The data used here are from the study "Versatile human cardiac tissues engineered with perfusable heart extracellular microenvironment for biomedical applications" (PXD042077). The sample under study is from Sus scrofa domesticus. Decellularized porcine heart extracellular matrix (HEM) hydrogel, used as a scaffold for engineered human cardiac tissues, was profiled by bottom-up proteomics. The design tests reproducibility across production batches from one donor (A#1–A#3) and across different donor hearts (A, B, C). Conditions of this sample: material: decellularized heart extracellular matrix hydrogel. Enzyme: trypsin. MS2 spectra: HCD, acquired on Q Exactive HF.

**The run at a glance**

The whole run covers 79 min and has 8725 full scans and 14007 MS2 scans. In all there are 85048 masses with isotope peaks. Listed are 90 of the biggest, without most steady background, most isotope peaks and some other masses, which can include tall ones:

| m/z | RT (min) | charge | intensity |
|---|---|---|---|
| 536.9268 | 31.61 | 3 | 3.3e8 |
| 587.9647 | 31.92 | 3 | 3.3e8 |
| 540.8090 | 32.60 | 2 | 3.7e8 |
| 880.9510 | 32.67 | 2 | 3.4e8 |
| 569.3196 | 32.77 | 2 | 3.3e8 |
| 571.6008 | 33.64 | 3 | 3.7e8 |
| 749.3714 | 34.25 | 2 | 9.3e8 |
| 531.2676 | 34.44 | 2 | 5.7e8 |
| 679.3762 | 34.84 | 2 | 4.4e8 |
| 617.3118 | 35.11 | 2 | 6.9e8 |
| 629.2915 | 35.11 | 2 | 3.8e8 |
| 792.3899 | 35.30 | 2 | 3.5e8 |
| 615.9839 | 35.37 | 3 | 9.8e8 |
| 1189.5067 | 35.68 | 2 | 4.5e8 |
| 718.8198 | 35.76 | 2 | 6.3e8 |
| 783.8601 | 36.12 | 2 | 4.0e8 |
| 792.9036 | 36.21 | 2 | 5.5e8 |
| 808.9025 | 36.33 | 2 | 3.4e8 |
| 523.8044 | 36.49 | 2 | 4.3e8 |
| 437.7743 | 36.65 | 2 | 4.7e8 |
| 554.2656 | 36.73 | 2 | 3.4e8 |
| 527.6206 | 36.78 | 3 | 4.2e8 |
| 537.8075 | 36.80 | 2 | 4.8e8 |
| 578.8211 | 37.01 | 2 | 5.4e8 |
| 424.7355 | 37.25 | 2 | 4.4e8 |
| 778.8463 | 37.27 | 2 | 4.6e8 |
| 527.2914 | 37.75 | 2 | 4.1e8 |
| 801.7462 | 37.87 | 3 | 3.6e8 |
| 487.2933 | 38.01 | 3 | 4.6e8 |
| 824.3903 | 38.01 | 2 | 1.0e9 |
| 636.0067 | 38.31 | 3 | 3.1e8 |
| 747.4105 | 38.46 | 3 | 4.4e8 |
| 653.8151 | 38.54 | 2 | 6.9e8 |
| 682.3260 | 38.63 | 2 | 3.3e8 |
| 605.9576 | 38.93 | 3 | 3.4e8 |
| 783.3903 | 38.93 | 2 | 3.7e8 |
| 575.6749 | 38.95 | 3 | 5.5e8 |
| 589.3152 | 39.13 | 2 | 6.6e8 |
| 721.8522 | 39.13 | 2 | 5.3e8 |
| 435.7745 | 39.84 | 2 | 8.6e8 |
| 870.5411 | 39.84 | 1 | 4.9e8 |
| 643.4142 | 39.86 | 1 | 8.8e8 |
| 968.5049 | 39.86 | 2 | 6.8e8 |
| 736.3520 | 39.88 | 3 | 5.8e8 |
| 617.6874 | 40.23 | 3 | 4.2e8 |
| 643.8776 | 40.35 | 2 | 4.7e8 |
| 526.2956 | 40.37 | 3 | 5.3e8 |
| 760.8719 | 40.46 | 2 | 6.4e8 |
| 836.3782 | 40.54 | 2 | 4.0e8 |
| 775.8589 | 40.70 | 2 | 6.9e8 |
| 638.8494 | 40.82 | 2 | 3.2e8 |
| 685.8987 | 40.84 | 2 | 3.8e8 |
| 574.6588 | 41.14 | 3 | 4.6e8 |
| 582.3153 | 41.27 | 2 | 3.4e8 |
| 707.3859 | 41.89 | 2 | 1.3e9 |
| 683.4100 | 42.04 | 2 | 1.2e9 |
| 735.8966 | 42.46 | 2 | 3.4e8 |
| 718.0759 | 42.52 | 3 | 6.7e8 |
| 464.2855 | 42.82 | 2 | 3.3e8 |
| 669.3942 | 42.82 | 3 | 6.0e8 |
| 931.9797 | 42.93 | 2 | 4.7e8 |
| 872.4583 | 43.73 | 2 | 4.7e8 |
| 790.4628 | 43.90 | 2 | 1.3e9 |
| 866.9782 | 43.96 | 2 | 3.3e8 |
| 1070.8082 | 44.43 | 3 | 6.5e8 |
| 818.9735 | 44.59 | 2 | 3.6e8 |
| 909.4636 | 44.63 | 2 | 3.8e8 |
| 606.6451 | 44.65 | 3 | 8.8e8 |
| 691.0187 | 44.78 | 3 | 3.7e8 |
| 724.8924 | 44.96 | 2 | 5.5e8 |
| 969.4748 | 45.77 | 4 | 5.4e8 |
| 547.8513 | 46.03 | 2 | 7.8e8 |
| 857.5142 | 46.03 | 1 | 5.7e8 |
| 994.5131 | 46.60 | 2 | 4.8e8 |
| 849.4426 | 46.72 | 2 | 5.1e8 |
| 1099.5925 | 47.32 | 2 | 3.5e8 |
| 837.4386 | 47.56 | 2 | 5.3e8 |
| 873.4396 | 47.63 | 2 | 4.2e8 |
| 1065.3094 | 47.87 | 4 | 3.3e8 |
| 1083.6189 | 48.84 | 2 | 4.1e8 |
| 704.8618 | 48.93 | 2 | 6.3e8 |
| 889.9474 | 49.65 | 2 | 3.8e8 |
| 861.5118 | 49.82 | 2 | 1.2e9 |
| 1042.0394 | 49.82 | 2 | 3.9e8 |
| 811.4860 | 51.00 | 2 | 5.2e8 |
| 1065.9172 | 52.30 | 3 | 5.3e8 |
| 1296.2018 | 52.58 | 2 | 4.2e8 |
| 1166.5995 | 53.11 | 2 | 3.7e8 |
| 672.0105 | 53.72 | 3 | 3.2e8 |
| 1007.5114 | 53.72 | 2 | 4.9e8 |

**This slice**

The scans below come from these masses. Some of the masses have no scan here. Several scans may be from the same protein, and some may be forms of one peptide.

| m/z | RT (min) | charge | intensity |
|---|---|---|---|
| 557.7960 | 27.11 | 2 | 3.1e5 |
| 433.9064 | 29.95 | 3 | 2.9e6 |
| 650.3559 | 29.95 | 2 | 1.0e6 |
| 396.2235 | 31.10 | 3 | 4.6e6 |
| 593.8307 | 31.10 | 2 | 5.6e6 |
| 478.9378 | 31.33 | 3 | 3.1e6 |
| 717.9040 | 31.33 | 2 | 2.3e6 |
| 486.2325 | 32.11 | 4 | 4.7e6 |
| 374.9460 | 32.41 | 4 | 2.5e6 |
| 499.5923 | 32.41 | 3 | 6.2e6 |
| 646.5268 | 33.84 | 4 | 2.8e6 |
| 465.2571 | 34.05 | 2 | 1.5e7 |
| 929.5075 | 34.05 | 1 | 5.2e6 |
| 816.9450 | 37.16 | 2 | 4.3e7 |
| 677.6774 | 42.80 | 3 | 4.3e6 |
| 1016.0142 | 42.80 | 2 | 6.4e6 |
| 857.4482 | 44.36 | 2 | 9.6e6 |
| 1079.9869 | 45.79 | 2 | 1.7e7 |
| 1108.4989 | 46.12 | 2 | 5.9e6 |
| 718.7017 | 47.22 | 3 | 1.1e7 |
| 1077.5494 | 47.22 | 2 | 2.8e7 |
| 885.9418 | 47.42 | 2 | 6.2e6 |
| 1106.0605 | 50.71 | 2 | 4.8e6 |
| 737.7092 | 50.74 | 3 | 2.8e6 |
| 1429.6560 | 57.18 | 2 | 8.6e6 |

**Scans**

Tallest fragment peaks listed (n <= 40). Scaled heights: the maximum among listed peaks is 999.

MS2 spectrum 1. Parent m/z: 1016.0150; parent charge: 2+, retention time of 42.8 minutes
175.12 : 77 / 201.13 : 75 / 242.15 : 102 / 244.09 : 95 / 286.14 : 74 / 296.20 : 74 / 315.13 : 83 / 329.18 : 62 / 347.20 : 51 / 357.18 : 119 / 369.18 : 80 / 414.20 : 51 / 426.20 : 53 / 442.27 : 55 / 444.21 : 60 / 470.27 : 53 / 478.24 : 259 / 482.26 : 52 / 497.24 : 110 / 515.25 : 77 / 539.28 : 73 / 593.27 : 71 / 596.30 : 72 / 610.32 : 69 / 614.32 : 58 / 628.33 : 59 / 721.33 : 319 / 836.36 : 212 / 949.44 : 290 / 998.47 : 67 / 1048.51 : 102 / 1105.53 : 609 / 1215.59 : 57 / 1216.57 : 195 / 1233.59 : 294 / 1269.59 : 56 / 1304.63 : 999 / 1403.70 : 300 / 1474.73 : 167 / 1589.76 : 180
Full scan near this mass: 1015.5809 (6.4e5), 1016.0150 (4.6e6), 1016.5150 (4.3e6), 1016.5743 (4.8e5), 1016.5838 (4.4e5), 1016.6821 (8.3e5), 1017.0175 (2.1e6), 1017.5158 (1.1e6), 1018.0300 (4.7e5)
Interpreted peaks: y1 (175.12) | y3 (347.20) | y4 (478.24) | y5 (593.27) | y6 (721.33) | y7 (836.36) | y8 (949.44) | y9 (1048.51) | y10 (1105.53) | y11 (1233.59) | y12 (1304.63) | y13 (1403.70) | y14 (1474.73) | y15 (1589.76) | b4 (442.27) | b6 (628.33) | y11-H2O (1215.59) | y11-NH3 (1216.57) | b3-H2O (296.20) | b5-H2O (539.28) | b6-H2O (610.32) | int(LQ) (242.15) | int(QD) (244.09) | int(DAV) (286.14) | int(QDA) (315.13) | int(SLQ) (329.18) | int(LQD) (357.18) | int(QDAV) (414.20) | int(SLQD) (444.21)
Peptide: LSLQDAVAQGVIDQDMATR
Assignment confidence: confident
From: Desmoplakin (DSP, A0A8D1A3U5)

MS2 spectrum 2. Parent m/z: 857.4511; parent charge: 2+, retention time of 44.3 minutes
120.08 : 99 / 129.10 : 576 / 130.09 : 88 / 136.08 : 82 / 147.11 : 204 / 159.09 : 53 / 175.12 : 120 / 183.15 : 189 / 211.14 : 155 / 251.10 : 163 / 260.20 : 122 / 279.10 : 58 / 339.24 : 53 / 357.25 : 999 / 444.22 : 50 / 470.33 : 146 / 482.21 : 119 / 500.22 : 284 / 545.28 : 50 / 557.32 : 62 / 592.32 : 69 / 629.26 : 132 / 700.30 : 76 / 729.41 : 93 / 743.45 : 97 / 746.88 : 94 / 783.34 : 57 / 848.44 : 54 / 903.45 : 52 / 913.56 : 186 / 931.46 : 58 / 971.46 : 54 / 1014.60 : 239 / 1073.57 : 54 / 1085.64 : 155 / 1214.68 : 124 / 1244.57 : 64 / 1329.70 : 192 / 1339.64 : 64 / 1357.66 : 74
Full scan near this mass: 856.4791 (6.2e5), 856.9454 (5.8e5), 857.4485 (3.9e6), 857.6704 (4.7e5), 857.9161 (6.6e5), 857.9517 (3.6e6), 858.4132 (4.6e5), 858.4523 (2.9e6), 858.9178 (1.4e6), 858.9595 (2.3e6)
Interpreted peaks: y1 (147.11) | y2 (260.20) | y3 (357.25) | y4 (470.33) | y6 (743.45) | y8 (913.56) | y9 (1014.60) | y10 (1085.64) | y11 (1214.68) | y12 (1329.70) | y13²⁺ (729.41) | b4 (500.22) | b5 (629.26) | b6 (700.30) | b9 (971.46) | b11 (1244.57) | b12 (1357.66) | y1-H2O (129.10) | y1-NH3 (130.09) | y3-H2O (339.24) | b4-H2O (482.21) | b7-H2O (783.34) | b12-H2O (1339.64) | p-H2O²⁺ (848.44) | int(LP-CO) (183.15) | int(LP) (211.14) | int(GLC(+57.02)L) (444.22)
Peptide: C(+39.99)IKDEATGLC(+57.02)LLPLK
Assignment confidence: leaning
From: Desmoplakin (DSP, A0A8D1A3U5), if the peptide is right

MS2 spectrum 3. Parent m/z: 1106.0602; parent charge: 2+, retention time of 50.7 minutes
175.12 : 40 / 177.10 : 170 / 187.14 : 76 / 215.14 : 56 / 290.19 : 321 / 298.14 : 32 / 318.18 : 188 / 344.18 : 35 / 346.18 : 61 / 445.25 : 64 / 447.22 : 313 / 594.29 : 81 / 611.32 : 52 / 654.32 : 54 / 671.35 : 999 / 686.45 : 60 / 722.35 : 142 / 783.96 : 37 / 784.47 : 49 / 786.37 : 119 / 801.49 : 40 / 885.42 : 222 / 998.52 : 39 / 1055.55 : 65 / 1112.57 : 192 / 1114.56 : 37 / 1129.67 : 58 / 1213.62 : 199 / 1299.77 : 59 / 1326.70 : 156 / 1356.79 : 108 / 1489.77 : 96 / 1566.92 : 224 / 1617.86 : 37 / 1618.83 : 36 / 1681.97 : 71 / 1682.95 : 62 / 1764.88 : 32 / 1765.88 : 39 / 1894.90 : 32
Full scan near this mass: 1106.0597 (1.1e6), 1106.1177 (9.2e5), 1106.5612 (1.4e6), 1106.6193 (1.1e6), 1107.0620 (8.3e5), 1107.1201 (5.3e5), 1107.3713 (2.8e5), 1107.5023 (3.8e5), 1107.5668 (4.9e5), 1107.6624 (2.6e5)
Interpreted peaks: y1 (175.12) | y3 (346.18) | y4 (445.25) | y6 (671.35) | y7 (786.37) | y10 (1055.55) | y11 (1112.57) | y12 (1213.62) | y13 (1326.70) | y14 (1489.77) | b2 (318.18) | b3 (447.22) | b4 (594.29) | b5 (722.35) | b6 (885.42) | y6-NH3 (654.32) | a1 (177.10) | a2 (290.19) | int(LT-CO) (187.14) | int(LT) (215.14)
Peptide: (+57.02)-FLEFQYLTGGLVDPEVNGR
Assignment confidence: leaning
From: Desmoplakin (DSP, A0A8D1A3U5), if the peptide is right

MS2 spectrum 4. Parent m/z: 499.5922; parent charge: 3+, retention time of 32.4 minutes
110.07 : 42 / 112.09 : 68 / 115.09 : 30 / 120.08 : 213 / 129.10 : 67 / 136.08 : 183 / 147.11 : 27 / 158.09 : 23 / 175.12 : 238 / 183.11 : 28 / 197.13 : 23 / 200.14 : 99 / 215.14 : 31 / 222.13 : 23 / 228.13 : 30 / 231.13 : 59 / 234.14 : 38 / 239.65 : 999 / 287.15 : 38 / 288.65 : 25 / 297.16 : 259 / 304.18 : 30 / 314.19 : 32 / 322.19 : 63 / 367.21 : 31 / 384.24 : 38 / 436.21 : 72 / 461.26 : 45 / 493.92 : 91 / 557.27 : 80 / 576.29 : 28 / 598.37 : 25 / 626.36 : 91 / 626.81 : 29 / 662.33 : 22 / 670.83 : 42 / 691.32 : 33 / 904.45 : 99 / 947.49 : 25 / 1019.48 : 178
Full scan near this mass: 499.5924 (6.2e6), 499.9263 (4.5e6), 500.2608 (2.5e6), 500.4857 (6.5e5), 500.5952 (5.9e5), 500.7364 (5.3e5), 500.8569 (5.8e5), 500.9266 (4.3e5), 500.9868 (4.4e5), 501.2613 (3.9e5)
Interpreted peaks: y1 (175.12) | y3²⁺ (239.65) | y4²⁺ (297.16) | y6²⁺ (436.21) | y8²⁺ (557.27) | b2 (228.13) | b3 (384.24) | b5 (626.36) | b7 (904.45) | b8 (1019.48) | y1-NH3 (158.09) | y2-NH3 (314.19) | y3-NH3 (461.26) | y3-NH3²⁺ (231.13) | y4-NH3 (576.29) | y4-NH3²⁺ (288.65) | y5-NH3 (691.32) | y9-NH3²⁺ (626.81) | b3-NH3 (367.21) | a2 (200.14) | a5 (598.37) | p-NH3³⁺ (493.92) | int(FR) (304.18) | immonium R-NH3 (112.09) | immonium F (120.08) | immonium Y (136.08)
Peptide: NLRLEYDDFRR
Assignment confidence: confident
From: Desmoplakin (DSP, A0A8D1A3U5)

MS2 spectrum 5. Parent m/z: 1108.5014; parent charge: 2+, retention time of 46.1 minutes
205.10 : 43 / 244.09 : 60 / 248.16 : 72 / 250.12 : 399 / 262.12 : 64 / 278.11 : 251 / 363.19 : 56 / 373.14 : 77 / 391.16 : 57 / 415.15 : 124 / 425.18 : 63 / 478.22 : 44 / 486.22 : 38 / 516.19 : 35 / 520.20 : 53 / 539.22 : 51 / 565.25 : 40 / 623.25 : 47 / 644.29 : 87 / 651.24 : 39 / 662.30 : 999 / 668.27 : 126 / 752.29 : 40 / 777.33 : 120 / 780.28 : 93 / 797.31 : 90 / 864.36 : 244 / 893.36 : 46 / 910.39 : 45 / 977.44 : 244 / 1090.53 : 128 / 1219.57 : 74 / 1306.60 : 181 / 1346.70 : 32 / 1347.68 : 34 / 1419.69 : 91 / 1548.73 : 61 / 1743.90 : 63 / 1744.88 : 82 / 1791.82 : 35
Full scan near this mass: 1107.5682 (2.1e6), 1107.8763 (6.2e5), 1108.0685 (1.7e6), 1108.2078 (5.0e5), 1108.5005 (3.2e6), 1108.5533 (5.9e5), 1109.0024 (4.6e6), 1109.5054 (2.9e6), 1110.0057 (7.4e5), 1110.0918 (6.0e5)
Interpreted peaks: y2 (248.16) | y3 (363.19) | y4 (478.22) | y5 (565.25) | y6 (662.30) | y7 (777.33) | y8 (864.36) | y9 (977.44) | y10 (1090.53) | y11 (1219.57) | y12 (1306.60) | y13 (1419.69) | y14 (1548.73) | y16 (1791.82) | b2 (278.11) | b3 (425.18) | b4 (539.22) | b5 (668.27) | b6 (797.31) | b7 (910.39) | y6-H2O (644.29) | b5-NH3 (651.24) | b6-NH3 (780.28) | b7-NH3 (893.36) | a2 (250.12) | int(NE) (244.09) | int(FN) (262.12) | int(NEE) (373.14) | int(FNE) (391.16) | int(DPSD) (415.15) | int(NEEL) (486.22) | int(PSDDT) (516.19) | int(FNEE) (520.20)
Peptide: (+57.02)-GYFNEELSEILSDPSDDTK
Assignment confidence: tentative
From: Desmoplakin (DSP, A0A8D1A3U5), if the peptide is right

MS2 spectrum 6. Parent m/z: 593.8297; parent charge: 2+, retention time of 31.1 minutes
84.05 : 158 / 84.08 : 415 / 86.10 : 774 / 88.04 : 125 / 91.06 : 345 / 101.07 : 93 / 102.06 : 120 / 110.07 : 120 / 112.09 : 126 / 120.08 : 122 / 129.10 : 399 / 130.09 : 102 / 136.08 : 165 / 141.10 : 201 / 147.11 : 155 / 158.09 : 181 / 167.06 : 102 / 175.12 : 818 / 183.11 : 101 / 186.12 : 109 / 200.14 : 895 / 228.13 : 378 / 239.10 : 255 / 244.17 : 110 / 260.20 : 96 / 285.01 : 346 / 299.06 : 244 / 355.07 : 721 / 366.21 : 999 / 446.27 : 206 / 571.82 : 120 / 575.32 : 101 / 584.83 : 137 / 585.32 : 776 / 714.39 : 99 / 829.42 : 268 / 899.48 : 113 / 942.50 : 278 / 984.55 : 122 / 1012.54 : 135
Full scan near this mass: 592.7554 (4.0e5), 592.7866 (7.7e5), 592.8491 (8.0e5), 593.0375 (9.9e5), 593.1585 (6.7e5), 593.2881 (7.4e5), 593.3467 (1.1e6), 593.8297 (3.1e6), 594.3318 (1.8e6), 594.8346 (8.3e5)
Interpreted peaks: y1 (175.12) | y4 (446.27) | y5 (575.32) | y6²⁺ (366.21) | b2 (228.13) | b9 (1012.54) | y1-NH3 (158.09) | y6-NH3 (714.39) | y7-NH3 (829.42) | y8-NH3 (942.50) | a2 (200.14) | a9 (984.55) | p-H2O²⁺ (584.83) | p-NH3²⁺ (585.32) | immonium E-H2O (84.05) | immonium L/I (86.10) | immonium D (88.04) | immonium E (102.06) | immonium R-NH3 (112.09)
Peptide: NLIDRETGLR
Assignment confidence: confident
From: Desmoplakin (DSP, A0A8D1A3U5)

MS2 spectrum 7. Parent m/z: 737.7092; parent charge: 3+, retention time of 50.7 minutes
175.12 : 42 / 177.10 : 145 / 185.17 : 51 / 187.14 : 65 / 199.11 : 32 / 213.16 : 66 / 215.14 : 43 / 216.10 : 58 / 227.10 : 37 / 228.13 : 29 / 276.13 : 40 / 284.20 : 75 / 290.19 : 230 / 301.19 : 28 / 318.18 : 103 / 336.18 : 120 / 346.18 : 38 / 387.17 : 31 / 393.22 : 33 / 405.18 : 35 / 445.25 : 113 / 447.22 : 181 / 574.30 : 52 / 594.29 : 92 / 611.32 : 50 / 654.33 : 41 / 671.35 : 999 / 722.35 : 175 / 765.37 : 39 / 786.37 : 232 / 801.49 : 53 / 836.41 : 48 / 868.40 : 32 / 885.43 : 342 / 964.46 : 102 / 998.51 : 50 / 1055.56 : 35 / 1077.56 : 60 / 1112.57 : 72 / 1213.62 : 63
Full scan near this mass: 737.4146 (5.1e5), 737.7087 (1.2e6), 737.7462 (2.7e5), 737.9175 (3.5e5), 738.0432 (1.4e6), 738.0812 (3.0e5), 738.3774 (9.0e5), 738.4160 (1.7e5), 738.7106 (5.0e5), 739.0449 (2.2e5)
Interpreted peaks: y1 (175.12) | y3 (346.18) | y4 (445.25) | y5 (574.30) | y6 (671.35) | y6²⁺ (336.18) | y7 (786.37) | y10 (1055.56) | y11 (1112.57) | y12 (1213.62) | b2 (318.18) | b3 (447.22) | b4 (594.29) | b5 (722.35) | b7 (998.51) | y6-NH3 (654.33) | b6-NH3 (868.40) | a1 (177.10) | a2 (290.19) | int(LV-CO) (185.17) | int(LT-CO) (187.14) | int(PE-CO) (199.11) | int(LV) (213.16) | int(LT) (215.14) | int(TGG) (216.10) | int(PE) (227.10) | int(GGL) (228.13) | int(FQ) (276.13) | int(EFQ-H2O) (387.17) | int(EFQ) (405.18)
Peptide: (+57.02)-FLEFQYLTGGLVDPEVNGR
Assignment confidence: leaning
From: Desmoplakin (DSP, A0A8D1A3U5), if the peptide is right

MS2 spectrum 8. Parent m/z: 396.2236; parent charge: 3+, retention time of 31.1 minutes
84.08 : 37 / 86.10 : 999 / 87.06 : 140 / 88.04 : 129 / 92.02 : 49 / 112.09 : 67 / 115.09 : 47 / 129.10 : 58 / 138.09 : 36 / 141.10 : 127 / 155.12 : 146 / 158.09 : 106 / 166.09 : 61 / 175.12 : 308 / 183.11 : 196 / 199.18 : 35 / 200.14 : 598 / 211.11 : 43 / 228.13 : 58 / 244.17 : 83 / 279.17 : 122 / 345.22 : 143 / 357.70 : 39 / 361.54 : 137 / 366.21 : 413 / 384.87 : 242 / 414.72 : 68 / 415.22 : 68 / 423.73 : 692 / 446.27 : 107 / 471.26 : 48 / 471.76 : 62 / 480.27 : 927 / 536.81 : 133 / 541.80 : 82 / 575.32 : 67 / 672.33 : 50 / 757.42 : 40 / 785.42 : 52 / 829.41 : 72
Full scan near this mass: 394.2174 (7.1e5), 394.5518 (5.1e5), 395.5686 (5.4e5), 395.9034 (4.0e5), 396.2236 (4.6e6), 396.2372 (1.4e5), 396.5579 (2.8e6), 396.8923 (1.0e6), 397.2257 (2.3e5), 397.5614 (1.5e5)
Same neutral mass as scan 6, in a different charge state and at about the same time. Shared peaks include that scan's b2, y1, y4, y5 and y6²⁺.
Interpreted peaks: y1 (175.12) | y3 (345.22) | y4 (446.27) | y5 (575.32) | y6²⁺ (366.21) | y7²⁺ (423.73) | y8²⁺ (480.27) | y9²⁺ (536.81) | b2 (228.13) | y1-NH3 (158.09) | y6-NH3²⁺ (357.70) | y7-NH3 (829.41) | y7-H2O²⁺ (414.72) | y7-NH3²⁺ (415.22) | y8-H2O²⁺ (471.26) | y8-NH3²⁺ (471.76) | b2-NH3 (211.11) | a1 (87.06) | a2 (200.14) | immonium L/I (86.10) | immonium D (88.04) | immonium R-NH3 (112.09)
Peptide: NLIDRETGLR
Assignment confidence: confident
From: Desmoplakin (DSP, A0A8D1A3U5)

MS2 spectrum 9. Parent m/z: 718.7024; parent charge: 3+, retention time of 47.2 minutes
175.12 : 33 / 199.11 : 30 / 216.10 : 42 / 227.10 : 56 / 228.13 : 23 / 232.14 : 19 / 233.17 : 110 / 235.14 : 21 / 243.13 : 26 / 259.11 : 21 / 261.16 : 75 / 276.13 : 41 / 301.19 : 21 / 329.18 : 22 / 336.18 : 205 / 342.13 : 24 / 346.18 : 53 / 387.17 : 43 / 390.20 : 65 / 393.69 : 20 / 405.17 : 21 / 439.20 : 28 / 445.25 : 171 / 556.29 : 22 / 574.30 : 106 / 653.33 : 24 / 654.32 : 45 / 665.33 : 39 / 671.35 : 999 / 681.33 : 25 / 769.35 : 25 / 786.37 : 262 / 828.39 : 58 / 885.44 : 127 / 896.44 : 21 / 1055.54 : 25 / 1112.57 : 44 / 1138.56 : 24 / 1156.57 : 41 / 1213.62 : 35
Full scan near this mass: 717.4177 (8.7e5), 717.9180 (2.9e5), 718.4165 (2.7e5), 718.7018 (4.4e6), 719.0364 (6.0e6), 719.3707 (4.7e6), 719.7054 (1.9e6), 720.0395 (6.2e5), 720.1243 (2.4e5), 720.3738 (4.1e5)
Interpreted peaks: y1 (175.12) | y2 (232.14) | y3 (346.18) | y4 (445.25) | y5 (574.30) | y6 (671.35) | y6²⁺ (336.18) | y7 (786.37) | y7²⁺ (393.69) | y8 (885.44) | y11 (1112.57) | y12 (1213.62) | b2 (261.16) | b3 (390.20) | b5 (665.33) | b6 (828.39) | b10 (1156.57) | y5-H2O (556.29) | y6-H2O (653.33) | y6-NH3 (654.32) | y7-NH3 (769.35) | b10-H2O (1138.56) | a2 (233.17) | int(PE-CO) (199.11) | int(TGG) (216.10) | int(PE) (227.10) | int(GGL) (228.13) | int(LE) (243.13) | int(FQ) (276.13) | int(LTGG) (329.18) | int(DPE) (342.13) | int(FQY) (439.20)
Peptide: FLEFQYLTGGLVDPEVNGR
Assignment confidence: confident
From: Desmoplakin (DSP, A0A8D1A3U5)

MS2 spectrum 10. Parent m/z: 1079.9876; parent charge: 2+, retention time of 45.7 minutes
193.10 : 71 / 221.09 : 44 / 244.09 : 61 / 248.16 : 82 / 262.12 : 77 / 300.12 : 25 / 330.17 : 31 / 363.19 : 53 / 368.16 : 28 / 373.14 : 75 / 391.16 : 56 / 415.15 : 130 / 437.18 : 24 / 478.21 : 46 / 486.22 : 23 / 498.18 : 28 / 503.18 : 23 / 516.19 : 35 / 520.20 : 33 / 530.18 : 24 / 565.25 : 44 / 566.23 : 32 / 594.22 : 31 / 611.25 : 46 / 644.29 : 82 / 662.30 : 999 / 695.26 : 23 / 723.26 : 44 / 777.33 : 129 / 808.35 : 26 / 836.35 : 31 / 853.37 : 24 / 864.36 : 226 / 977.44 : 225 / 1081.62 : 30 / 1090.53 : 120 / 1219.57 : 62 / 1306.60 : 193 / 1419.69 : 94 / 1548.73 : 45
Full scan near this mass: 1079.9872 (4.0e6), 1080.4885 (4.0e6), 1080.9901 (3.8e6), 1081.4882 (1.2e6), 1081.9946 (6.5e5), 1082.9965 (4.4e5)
Interpreted peaks: y2 (248.16) | y3 (363.19) | y4 (478.21) | y5 (565.25) | y6 (662.30) | y7 (777.33) | y8 (864.36) | y9 (977.44) | y10 (1090.53) | y11 (1219.57) | y12 (1306.60) | y13 (1419.69) | y14 (1548.73) | b2 (221.09) | b3 (368.16) | b5 (611.25) | b7 (853.37) | y6-H2O (644.29) | b5-NH3 (594.22) | b6-NH3 (723.26) | b7-NH3 (836.35) | a2 (193.10) | int(NE) (244.09) | int(FN) (262.12) | int(SDP) (300.12) | int(ELS) (330.17) | int(NEE) (373.14) | int(FNE) (391.16) | int(DPSD) (415.15) | int(NEEL) (486.22) | int(PSDDT) (516.19) | int(FNEE) (520.20)
Peptide: GYFNEELSEILSDPSDDTK
Assignment confidence: confident
From: Desmoplakin (DSP, A0A8D1A3U5)

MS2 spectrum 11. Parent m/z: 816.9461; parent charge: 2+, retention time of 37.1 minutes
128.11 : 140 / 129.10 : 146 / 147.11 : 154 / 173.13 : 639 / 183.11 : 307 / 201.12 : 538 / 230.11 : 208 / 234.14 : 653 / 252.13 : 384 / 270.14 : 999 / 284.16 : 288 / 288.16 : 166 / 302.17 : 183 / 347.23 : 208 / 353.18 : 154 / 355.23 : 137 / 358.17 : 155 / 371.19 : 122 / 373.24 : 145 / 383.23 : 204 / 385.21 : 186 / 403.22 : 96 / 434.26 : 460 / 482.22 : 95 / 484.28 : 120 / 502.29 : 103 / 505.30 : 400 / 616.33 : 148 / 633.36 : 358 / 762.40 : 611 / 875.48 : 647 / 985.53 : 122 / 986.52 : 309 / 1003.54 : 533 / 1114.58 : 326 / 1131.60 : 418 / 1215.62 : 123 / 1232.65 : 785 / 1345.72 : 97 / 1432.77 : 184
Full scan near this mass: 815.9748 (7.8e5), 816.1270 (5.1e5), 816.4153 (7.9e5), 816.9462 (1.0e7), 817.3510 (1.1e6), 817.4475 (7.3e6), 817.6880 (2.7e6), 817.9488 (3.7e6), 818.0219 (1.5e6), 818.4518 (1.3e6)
Interpreted peaks: y1 (147.11) | y2 (234.14) | y3 (347.23) | y4 (434.26) | y5 (505.30) | y6 (633.36) | y7 (762.40) | y8 (875.48) | y9 (1003.54) | y10 (1131.60) | y11 (1232.65) | y12 (1345.72) | y13 (1432.77) | b2 (201.12) | b3 (288.16) | b5 (502.29) | y1-H2O (129.10) | y6-NH3 (616.33) | y9-H2O (985.53) | y9-NH3 (986.52) | y10-NH3 (1114.58) | y11-NH3 (1215.62) | b2-H2O (183.11) | b3-H2O (270.14) | b4-H2O (383.23) | b5-H2O (484.28) | a2 (173.13) | int(TQ) (230.11) | int(TSL-H2O) (284.16) | int(TSL) (302.17) | int(QLE-H2O) (353.18) | int(TQQ) (358.17) | int(QLE) (371.19) | int(TSLT) (403.22)
Peptide: VTSLTQQLEQASISK
Assignment confidence: confident
From: Desmoplakin (DSP, A0A8D1A3U5)

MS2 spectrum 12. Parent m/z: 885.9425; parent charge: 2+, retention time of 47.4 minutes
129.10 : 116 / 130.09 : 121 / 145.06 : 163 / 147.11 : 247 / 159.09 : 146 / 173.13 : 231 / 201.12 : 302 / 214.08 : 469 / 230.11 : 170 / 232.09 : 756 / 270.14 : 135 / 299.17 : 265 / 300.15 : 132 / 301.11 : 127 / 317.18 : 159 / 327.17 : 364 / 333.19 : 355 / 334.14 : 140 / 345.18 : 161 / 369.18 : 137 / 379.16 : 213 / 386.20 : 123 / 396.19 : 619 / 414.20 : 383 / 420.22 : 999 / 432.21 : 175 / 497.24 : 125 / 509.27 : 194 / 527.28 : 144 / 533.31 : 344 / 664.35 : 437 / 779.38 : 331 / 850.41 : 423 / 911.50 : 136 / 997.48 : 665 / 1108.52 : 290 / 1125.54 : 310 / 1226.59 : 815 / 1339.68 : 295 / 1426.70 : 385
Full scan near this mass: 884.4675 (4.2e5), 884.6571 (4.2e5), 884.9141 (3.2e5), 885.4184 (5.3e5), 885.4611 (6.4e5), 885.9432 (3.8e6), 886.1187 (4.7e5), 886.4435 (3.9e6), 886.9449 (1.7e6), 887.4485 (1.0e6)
Interpreted peaks: y1 (147.11) | y2 (333.19) | y3 (420.22) | y4 (533.31) | y5 (664.35) | y6 (779.38) | y7 (850.41) | y8 (997.48) | y9 (1125.54) | y10 (1226.59) | y11 (1339.68) | y12 (1426.70) | b2 (145.06) | b3 (232.09) | b4 (345.18) | b5 (432.21) | y1-H2O (129.10) | y1-NH3 (130.09) | y9-NH3 (1108.52) | b3-H2O (214.08) | b4-H2O (327.17) | b5-H2O (414.20) | b6-H2O (527.28) | a4 (317.18) | int(SL-CO) (173.13) | int(SL) (201.12) | int(TQ) (230.11) | int(FAD) (334.14) | immonium W (159.09)
Peptide: SGSLSLTQFADMISWK
Assignment confidence: confident
From: Desmoplakin (DSP, A0A8D1A3U5)

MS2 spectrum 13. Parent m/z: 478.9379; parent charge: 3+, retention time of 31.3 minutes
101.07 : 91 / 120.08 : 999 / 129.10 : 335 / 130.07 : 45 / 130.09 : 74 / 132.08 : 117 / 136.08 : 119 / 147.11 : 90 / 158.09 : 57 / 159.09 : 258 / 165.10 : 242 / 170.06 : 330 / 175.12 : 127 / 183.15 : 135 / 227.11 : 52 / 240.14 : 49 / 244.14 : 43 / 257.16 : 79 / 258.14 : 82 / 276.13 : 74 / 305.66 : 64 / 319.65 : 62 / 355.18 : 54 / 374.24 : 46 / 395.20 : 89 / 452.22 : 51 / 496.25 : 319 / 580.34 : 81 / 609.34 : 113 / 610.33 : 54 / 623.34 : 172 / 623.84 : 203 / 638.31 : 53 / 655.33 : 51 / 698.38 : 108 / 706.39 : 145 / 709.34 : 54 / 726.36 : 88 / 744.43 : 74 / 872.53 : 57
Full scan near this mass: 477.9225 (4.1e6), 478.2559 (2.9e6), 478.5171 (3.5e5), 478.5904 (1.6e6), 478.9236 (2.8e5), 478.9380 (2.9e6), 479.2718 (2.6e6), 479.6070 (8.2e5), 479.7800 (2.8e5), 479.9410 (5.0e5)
Interpreted peaks: y1 (147.11) | y3 (374.24) | y6 (744.43) | y7 (872.53) | y10²⁺ (580.34) | b2 (276.13) | y1-H2O (129.10) | y1-NH3 (130.09) | y2-H2O (257.16) | y2-NH3 (258.14) | immonium Q (101.07) | immonium F (120.08)
Peptide: FQSSLKELQVQK
Assignment confidence: fairly confident
From: Desmoplakin (DSP, A0A8D1A3U5)

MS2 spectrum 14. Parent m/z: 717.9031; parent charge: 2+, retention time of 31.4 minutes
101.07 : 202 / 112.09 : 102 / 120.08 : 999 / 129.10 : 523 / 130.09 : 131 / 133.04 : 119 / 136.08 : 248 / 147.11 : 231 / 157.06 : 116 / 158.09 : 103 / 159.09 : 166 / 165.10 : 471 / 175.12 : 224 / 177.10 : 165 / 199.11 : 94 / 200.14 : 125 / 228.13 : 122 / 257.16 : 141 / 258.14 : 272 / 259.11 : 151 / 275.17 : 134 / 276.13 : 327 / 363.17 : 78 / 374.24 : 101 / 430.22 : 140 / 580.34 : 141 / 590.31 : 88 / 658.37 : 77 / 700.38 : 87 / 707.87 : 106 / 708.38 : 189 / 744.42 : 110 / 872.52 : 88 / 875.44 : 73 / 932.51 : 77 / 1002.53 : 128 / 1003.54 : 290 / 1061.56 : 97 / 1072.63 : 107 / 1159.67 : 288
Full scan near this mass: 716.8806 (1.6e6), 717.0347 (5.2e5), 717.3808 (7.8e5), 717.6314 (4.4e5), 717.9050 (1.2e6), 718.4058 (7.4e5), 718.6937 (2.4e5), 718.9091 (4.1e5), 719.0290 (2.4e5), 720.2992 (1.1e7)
Same neutral mass as scan 13, in a different charge state and at about the same time. Shared peaks include that scan's b2, y1, y3, y6, y7 and y10²⁺.
Interpreted peaks: y1 (147.11) | y2 (275.17) | y3 (374.24) | y6 (744.42) | y7 (872.52) | y9 (1072.63) | y10 (1159.67) | y10²⁺ (580.34) | b2 (276.13) | b3 (363.17) | b9 (1061.56) | y1-H2O (129.10) | y1-NH3 (130.09) | y2-H2O (257.16) | y2-NH3 (258.14) | b2-NH3 (259.11) | int(QV-CO) (200.14) | int(QV) (228.13) | immonium Q (101.07) | immonium F (120.08)
Peptide: FQSSLKELQVQK
Assignment confidence: confident
From: Desmoplakin (DSP, A0A8D1A3U5)

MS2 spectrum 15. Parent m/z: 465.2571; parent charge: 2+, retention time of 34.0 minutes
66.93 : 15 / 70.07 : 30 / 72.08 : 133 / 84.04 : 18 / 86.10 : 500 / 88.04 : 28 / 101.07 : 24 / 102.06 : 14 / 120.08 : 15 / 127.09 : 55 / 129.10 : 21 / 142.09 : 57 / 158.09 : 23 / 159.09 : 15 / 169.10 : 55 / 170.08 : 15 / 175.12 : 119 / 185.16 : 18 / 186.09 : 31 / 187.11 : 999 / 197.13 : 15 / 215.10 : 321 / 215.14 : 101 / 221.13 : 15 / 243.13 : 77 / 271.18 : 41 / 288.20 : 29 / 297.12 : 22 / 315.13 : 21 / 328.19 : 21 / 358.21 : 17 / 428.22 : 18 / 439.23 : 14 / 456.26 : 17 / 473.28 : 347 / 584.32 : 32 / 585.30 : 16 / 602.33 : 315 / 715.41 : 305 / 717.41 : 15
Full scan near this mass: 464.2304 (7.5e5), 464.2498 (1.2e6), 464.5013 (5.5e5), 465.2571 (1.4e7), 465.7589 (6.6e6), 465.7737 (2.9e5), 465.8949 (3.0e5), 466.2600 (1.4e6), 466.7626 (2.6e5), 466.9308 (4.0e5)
Interpreted peaks: y1 (175.12) | y2 (288.20) | y4 (473.28) | y5 (602.33) | y6 (715.41) | y6²⁺ (358.21) | b2 (215.10) | b3 (328.19) | y1-NH3 (158.09) | y2-NH3 (271.18) | y5-H2O (584.32) | y5-NH3 (585.30) | a1 (88.04) | a2 (187.11) | int(GQ) (186.09) | int(LE-CO) (215.14) | int(LE) (243.13) | int(EGQ-H2O) (297.12) | int(EGQ) (315.13) | int(LEGQ) (428.22) | immonium V (72.08) | immonium E-H2O (84.04) | immonium L/I (86.10) | immonium Q (101.07) | immonium E (102.06)
Peptide: DVLEGQLR
Assignment confidence: confident
From: Desmoplakin (DSP, A0A8D1A3U5)

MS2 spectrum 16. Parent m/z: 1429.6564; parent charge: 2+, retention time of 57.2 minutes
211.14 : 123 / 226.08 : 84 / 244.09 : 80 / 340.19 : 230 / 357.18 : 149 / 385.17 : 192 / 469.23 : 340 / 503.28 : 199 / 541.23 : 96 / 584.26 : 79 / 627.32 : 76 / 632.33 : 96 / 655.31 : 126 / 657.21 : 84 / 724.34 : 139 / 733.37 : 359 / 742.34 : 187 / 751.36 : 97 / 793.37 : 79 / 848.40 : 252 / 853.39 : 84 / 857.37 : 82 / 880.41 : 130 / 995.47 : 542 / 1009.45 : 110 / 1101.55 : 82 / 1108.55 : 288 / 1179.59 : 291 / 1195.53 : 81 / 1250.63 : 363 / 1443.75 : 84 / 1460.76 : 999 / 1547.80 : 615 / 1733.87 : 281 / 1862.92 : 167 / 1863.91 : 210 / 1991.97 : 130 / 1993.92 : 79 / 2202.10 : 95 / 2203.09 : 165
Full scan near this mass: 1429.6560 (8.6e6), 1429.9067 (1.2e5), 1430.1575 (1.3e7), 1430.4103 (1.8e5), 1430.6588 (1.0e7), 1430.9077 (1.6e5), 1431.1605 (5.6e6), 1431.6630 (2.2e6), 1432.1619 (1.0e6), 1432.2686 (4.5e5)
Interpreted peaks: y4 (503.28) | y5 (632.33) | y6 (733.37) | y7 (848.40) | y8 (995.47) | y9 (1108.55) | y10 (1179.59) | y11 (1250.63) | y13 (1460.76) | y14 (1547.80) | y15 (1733.87) | y16 (1862.92) | y17 (1991.97) | y19 (2202.10) | y19²⁺ (1101.55) | b6 (657.21) | y13-NH3 (1443.75) | b3-H2O (244.09) | b4-H2O (357.18) | int(PL) (211.14) | int(PLE) (340.19) | int(PLEE) (469.23) | int(PLEEW) (655.31) | int(PLEEWS) (742.34) | y16 13C (1863.91) | y19 13C (2203.09)
Peptide: SSSLS(+79.97)DPLEEWSPIAAIFDTENLEK
Assignment confidence: doubtful
Alternatives: SSS(+79.97)LSDPLEEWSPIAAIFDTENLEK [doubtful]; SS(+79.97)SLSDPLEEWSPIAAIFDTENLEK [doubtful]; S(+79.97)SSLSDPLEEWSPIAAIFDTENLEK [doubtful]
The fragments leave the site open.
From: Desmoplakin (DSP, A0A8D1A3U5)

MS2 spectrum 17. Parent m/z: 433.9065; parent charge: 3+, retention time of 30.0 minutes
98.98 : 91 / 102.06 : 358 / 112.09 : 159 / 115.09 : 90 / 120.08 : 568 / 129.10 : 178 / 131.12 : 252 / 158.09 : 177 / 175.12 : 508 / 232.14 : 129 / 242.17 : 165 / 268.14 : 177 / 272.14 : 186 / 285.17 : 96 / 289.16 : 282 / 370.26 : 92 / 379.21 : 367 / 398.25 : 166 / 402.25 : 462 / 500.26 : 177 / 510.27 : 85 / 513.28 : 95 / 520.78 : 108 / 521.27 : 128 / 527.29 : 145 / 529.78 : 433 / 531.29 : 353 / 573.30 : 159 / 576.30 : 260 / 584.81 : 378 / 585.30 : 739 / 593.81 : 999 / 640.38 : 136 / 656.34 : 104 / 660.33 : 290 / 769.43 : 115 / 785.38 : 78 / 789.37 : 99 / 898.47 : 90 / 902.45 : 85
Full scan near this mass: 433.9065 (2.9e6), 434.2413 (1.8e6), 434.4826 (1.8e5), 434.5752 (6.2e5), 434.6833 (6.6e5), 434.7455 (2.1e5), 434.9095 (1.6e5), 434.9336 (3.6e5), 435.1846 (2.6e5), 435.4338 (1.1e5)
Interpreted peaks: y1 (175.12) | y2 (289.16) | y3 (402.25) | y4 (531.29) | y5 (660.33) | y6 (789.37) | y7 (902.45) | y8²⁺ (529.78) | y9²⁺ (593.81) | b3 (398.25) | b5 (640.38) | b6 (769.43) | b7 (898.47) | y1-NH3 (158.09) | y2-NH3 (272.14) | y4-H2O (513.28) | y8-H2O²⁺ (520.78) | y8-NH3²⁺ (521.27) | y9-H2O²⁺ (584.81) | y9-NH3²⁺ (585.30) | a3 (370.26) | int(QR) (285.17) | int(QRLE) (527.29) | immonium E (102.06) | immonium R-NH3 (112.09)
Peptide: LQRLEEELNR
Assignment confidence: confident
From: Desmoplakin (DSP, A0A8D1A3U5)

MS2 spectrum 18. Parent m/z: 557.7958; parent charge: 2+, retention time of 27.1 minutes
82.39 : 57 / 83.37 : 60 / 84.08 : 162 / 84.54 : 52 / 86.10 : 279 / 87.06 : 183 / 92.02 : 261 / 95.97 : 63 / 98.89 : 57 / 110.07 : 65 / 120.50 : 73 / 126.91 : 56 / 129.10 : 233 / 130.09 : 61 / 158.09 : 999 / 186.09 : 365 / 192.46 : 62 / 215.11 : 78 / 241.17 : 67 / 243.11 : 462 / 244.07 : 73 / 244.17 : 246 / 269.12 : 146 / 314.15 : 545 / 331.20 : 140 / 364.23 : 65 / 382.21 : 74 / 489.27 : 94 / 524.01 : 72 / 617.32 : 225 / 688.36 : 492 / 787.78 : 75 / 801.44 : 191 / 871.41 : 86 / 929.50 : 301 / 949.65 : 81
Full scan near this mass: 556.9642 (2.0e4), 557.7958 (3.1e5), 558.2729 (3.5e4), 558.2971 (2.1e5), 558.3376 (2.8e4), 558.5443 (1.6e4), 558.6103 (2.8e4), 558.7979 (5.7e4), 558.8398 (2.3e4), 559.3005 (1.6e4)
Interpreted peaks: y2 (244.17) | y3 (331.20) | y5 (489.27) | y7 (617.32) | y8 (688.36) | y9 (801.44) | y11 (929.50) | b2 (186.09) | b3 (243.11) | b4 (314.15) | y1-H2O (129.10) | y1-NH3 (130.09) | a1 (87.06) | a2 (158.09) | a3 (215.11) | immonium K-NH3 (84.08) | immonium L/I (86.10)
Peptide: (+57.02)-GAGAIAGASASPK
Assignment confidence: leaning
From: Desmoplakin (DSP, A0A8D1A3U5), if the peptide is right

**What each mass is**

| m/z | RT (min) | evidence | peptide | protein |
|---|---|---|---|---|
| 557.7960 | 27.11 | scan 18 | (+57.02)-GAGAIAGASASPK (uncertain) | DSP, if the peptide is right |
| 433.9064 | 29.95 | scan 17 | LQRLEEELNR | DSP |
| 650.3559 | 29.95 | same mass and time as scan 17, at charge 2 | LQRLEEELNR | DSP |
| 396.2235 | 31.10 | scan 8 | NLIDRETGLR | DSP |
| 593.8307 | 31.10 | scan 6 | NLIDRETGLR | DSP |
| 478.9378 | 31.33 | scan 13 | FQSSLKELQVQK | DSP |
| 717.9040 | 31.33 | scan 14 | FQSSLKELQVQK | DSP |
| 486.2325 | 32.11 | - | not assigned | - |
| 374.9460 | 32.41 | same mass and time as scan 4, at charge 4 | NLRLEYDDFRR | DSP |
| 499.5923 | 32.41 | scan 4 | NLRLEYDDFRR | DSP |
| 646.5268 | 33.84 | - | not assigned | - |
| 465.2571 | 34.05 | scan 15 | DVLEGQLR | DSP |
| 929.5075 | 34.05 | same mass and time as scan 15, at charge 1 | DVLEGQLR | DSP |
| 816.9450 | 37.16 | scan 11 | VTSLTQQLEQASISK | DSP |
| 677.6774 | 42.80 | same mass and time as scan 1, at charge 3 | LSLQDAVAQGVIDQDMATR | DSP |
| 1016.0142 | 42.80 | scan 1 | LSLQDAVAQGVIDQDMATR | DSP |
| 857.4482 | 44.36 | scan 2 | C(+39.99)IKDEATGLC(+57.02)LLPLK (uncertain) | DSP, if the peptide is right |
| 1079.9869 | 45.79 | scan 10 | GYFNEELSEILSDPSDDTK | DSP |
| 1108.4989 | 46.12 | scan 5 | (+57.02)-GYFNEELSEILSDPSDDTK (uncertain) | DSP, if the peptide is right |
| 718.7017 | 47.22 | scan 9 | FLEFQYLTGGLVDPEVNGR | DSP |
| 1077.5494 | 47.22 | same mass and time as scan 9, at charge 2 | FLEFQYLTGGLVDPEVNGR | DSP |
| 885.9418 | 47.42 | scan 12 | SGSLSLTQFADMISWK | DSP |
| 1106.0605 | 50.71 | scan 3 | (+57.02)-FLEFQYLTGGLVDPEVNGR (uncertain) | DSP, if the peptide is right |
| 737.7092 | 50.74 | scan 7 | (+57.02)-FLEFQYLTGGLVDPEVNGR (uncertain) | DSP, if the peptide is right |
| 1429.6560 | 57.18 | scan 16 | SSSLS(+79.97)DPLEEWSPIAAIFDTENLEK (site uncertain) | DSP |

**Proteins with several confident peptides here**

- Scans 1, 4, 6, 8, 9, 10, 11, 12, 13, 14, 15, 16 and 17: 11 peptides of Desmoplakin (DSP, A0A8D1A3U5). These scans cover residues 1568-1579, 1621-1635, 1647-1654, 1735-1745, 1838-1847, 2123-2132, 2404-2422, 2558-2573, 2618-2642, 2681-2699 and 2738-2756 of its 2883 residues. Scans 2, 3, 5, 7 and 18 may belong here too.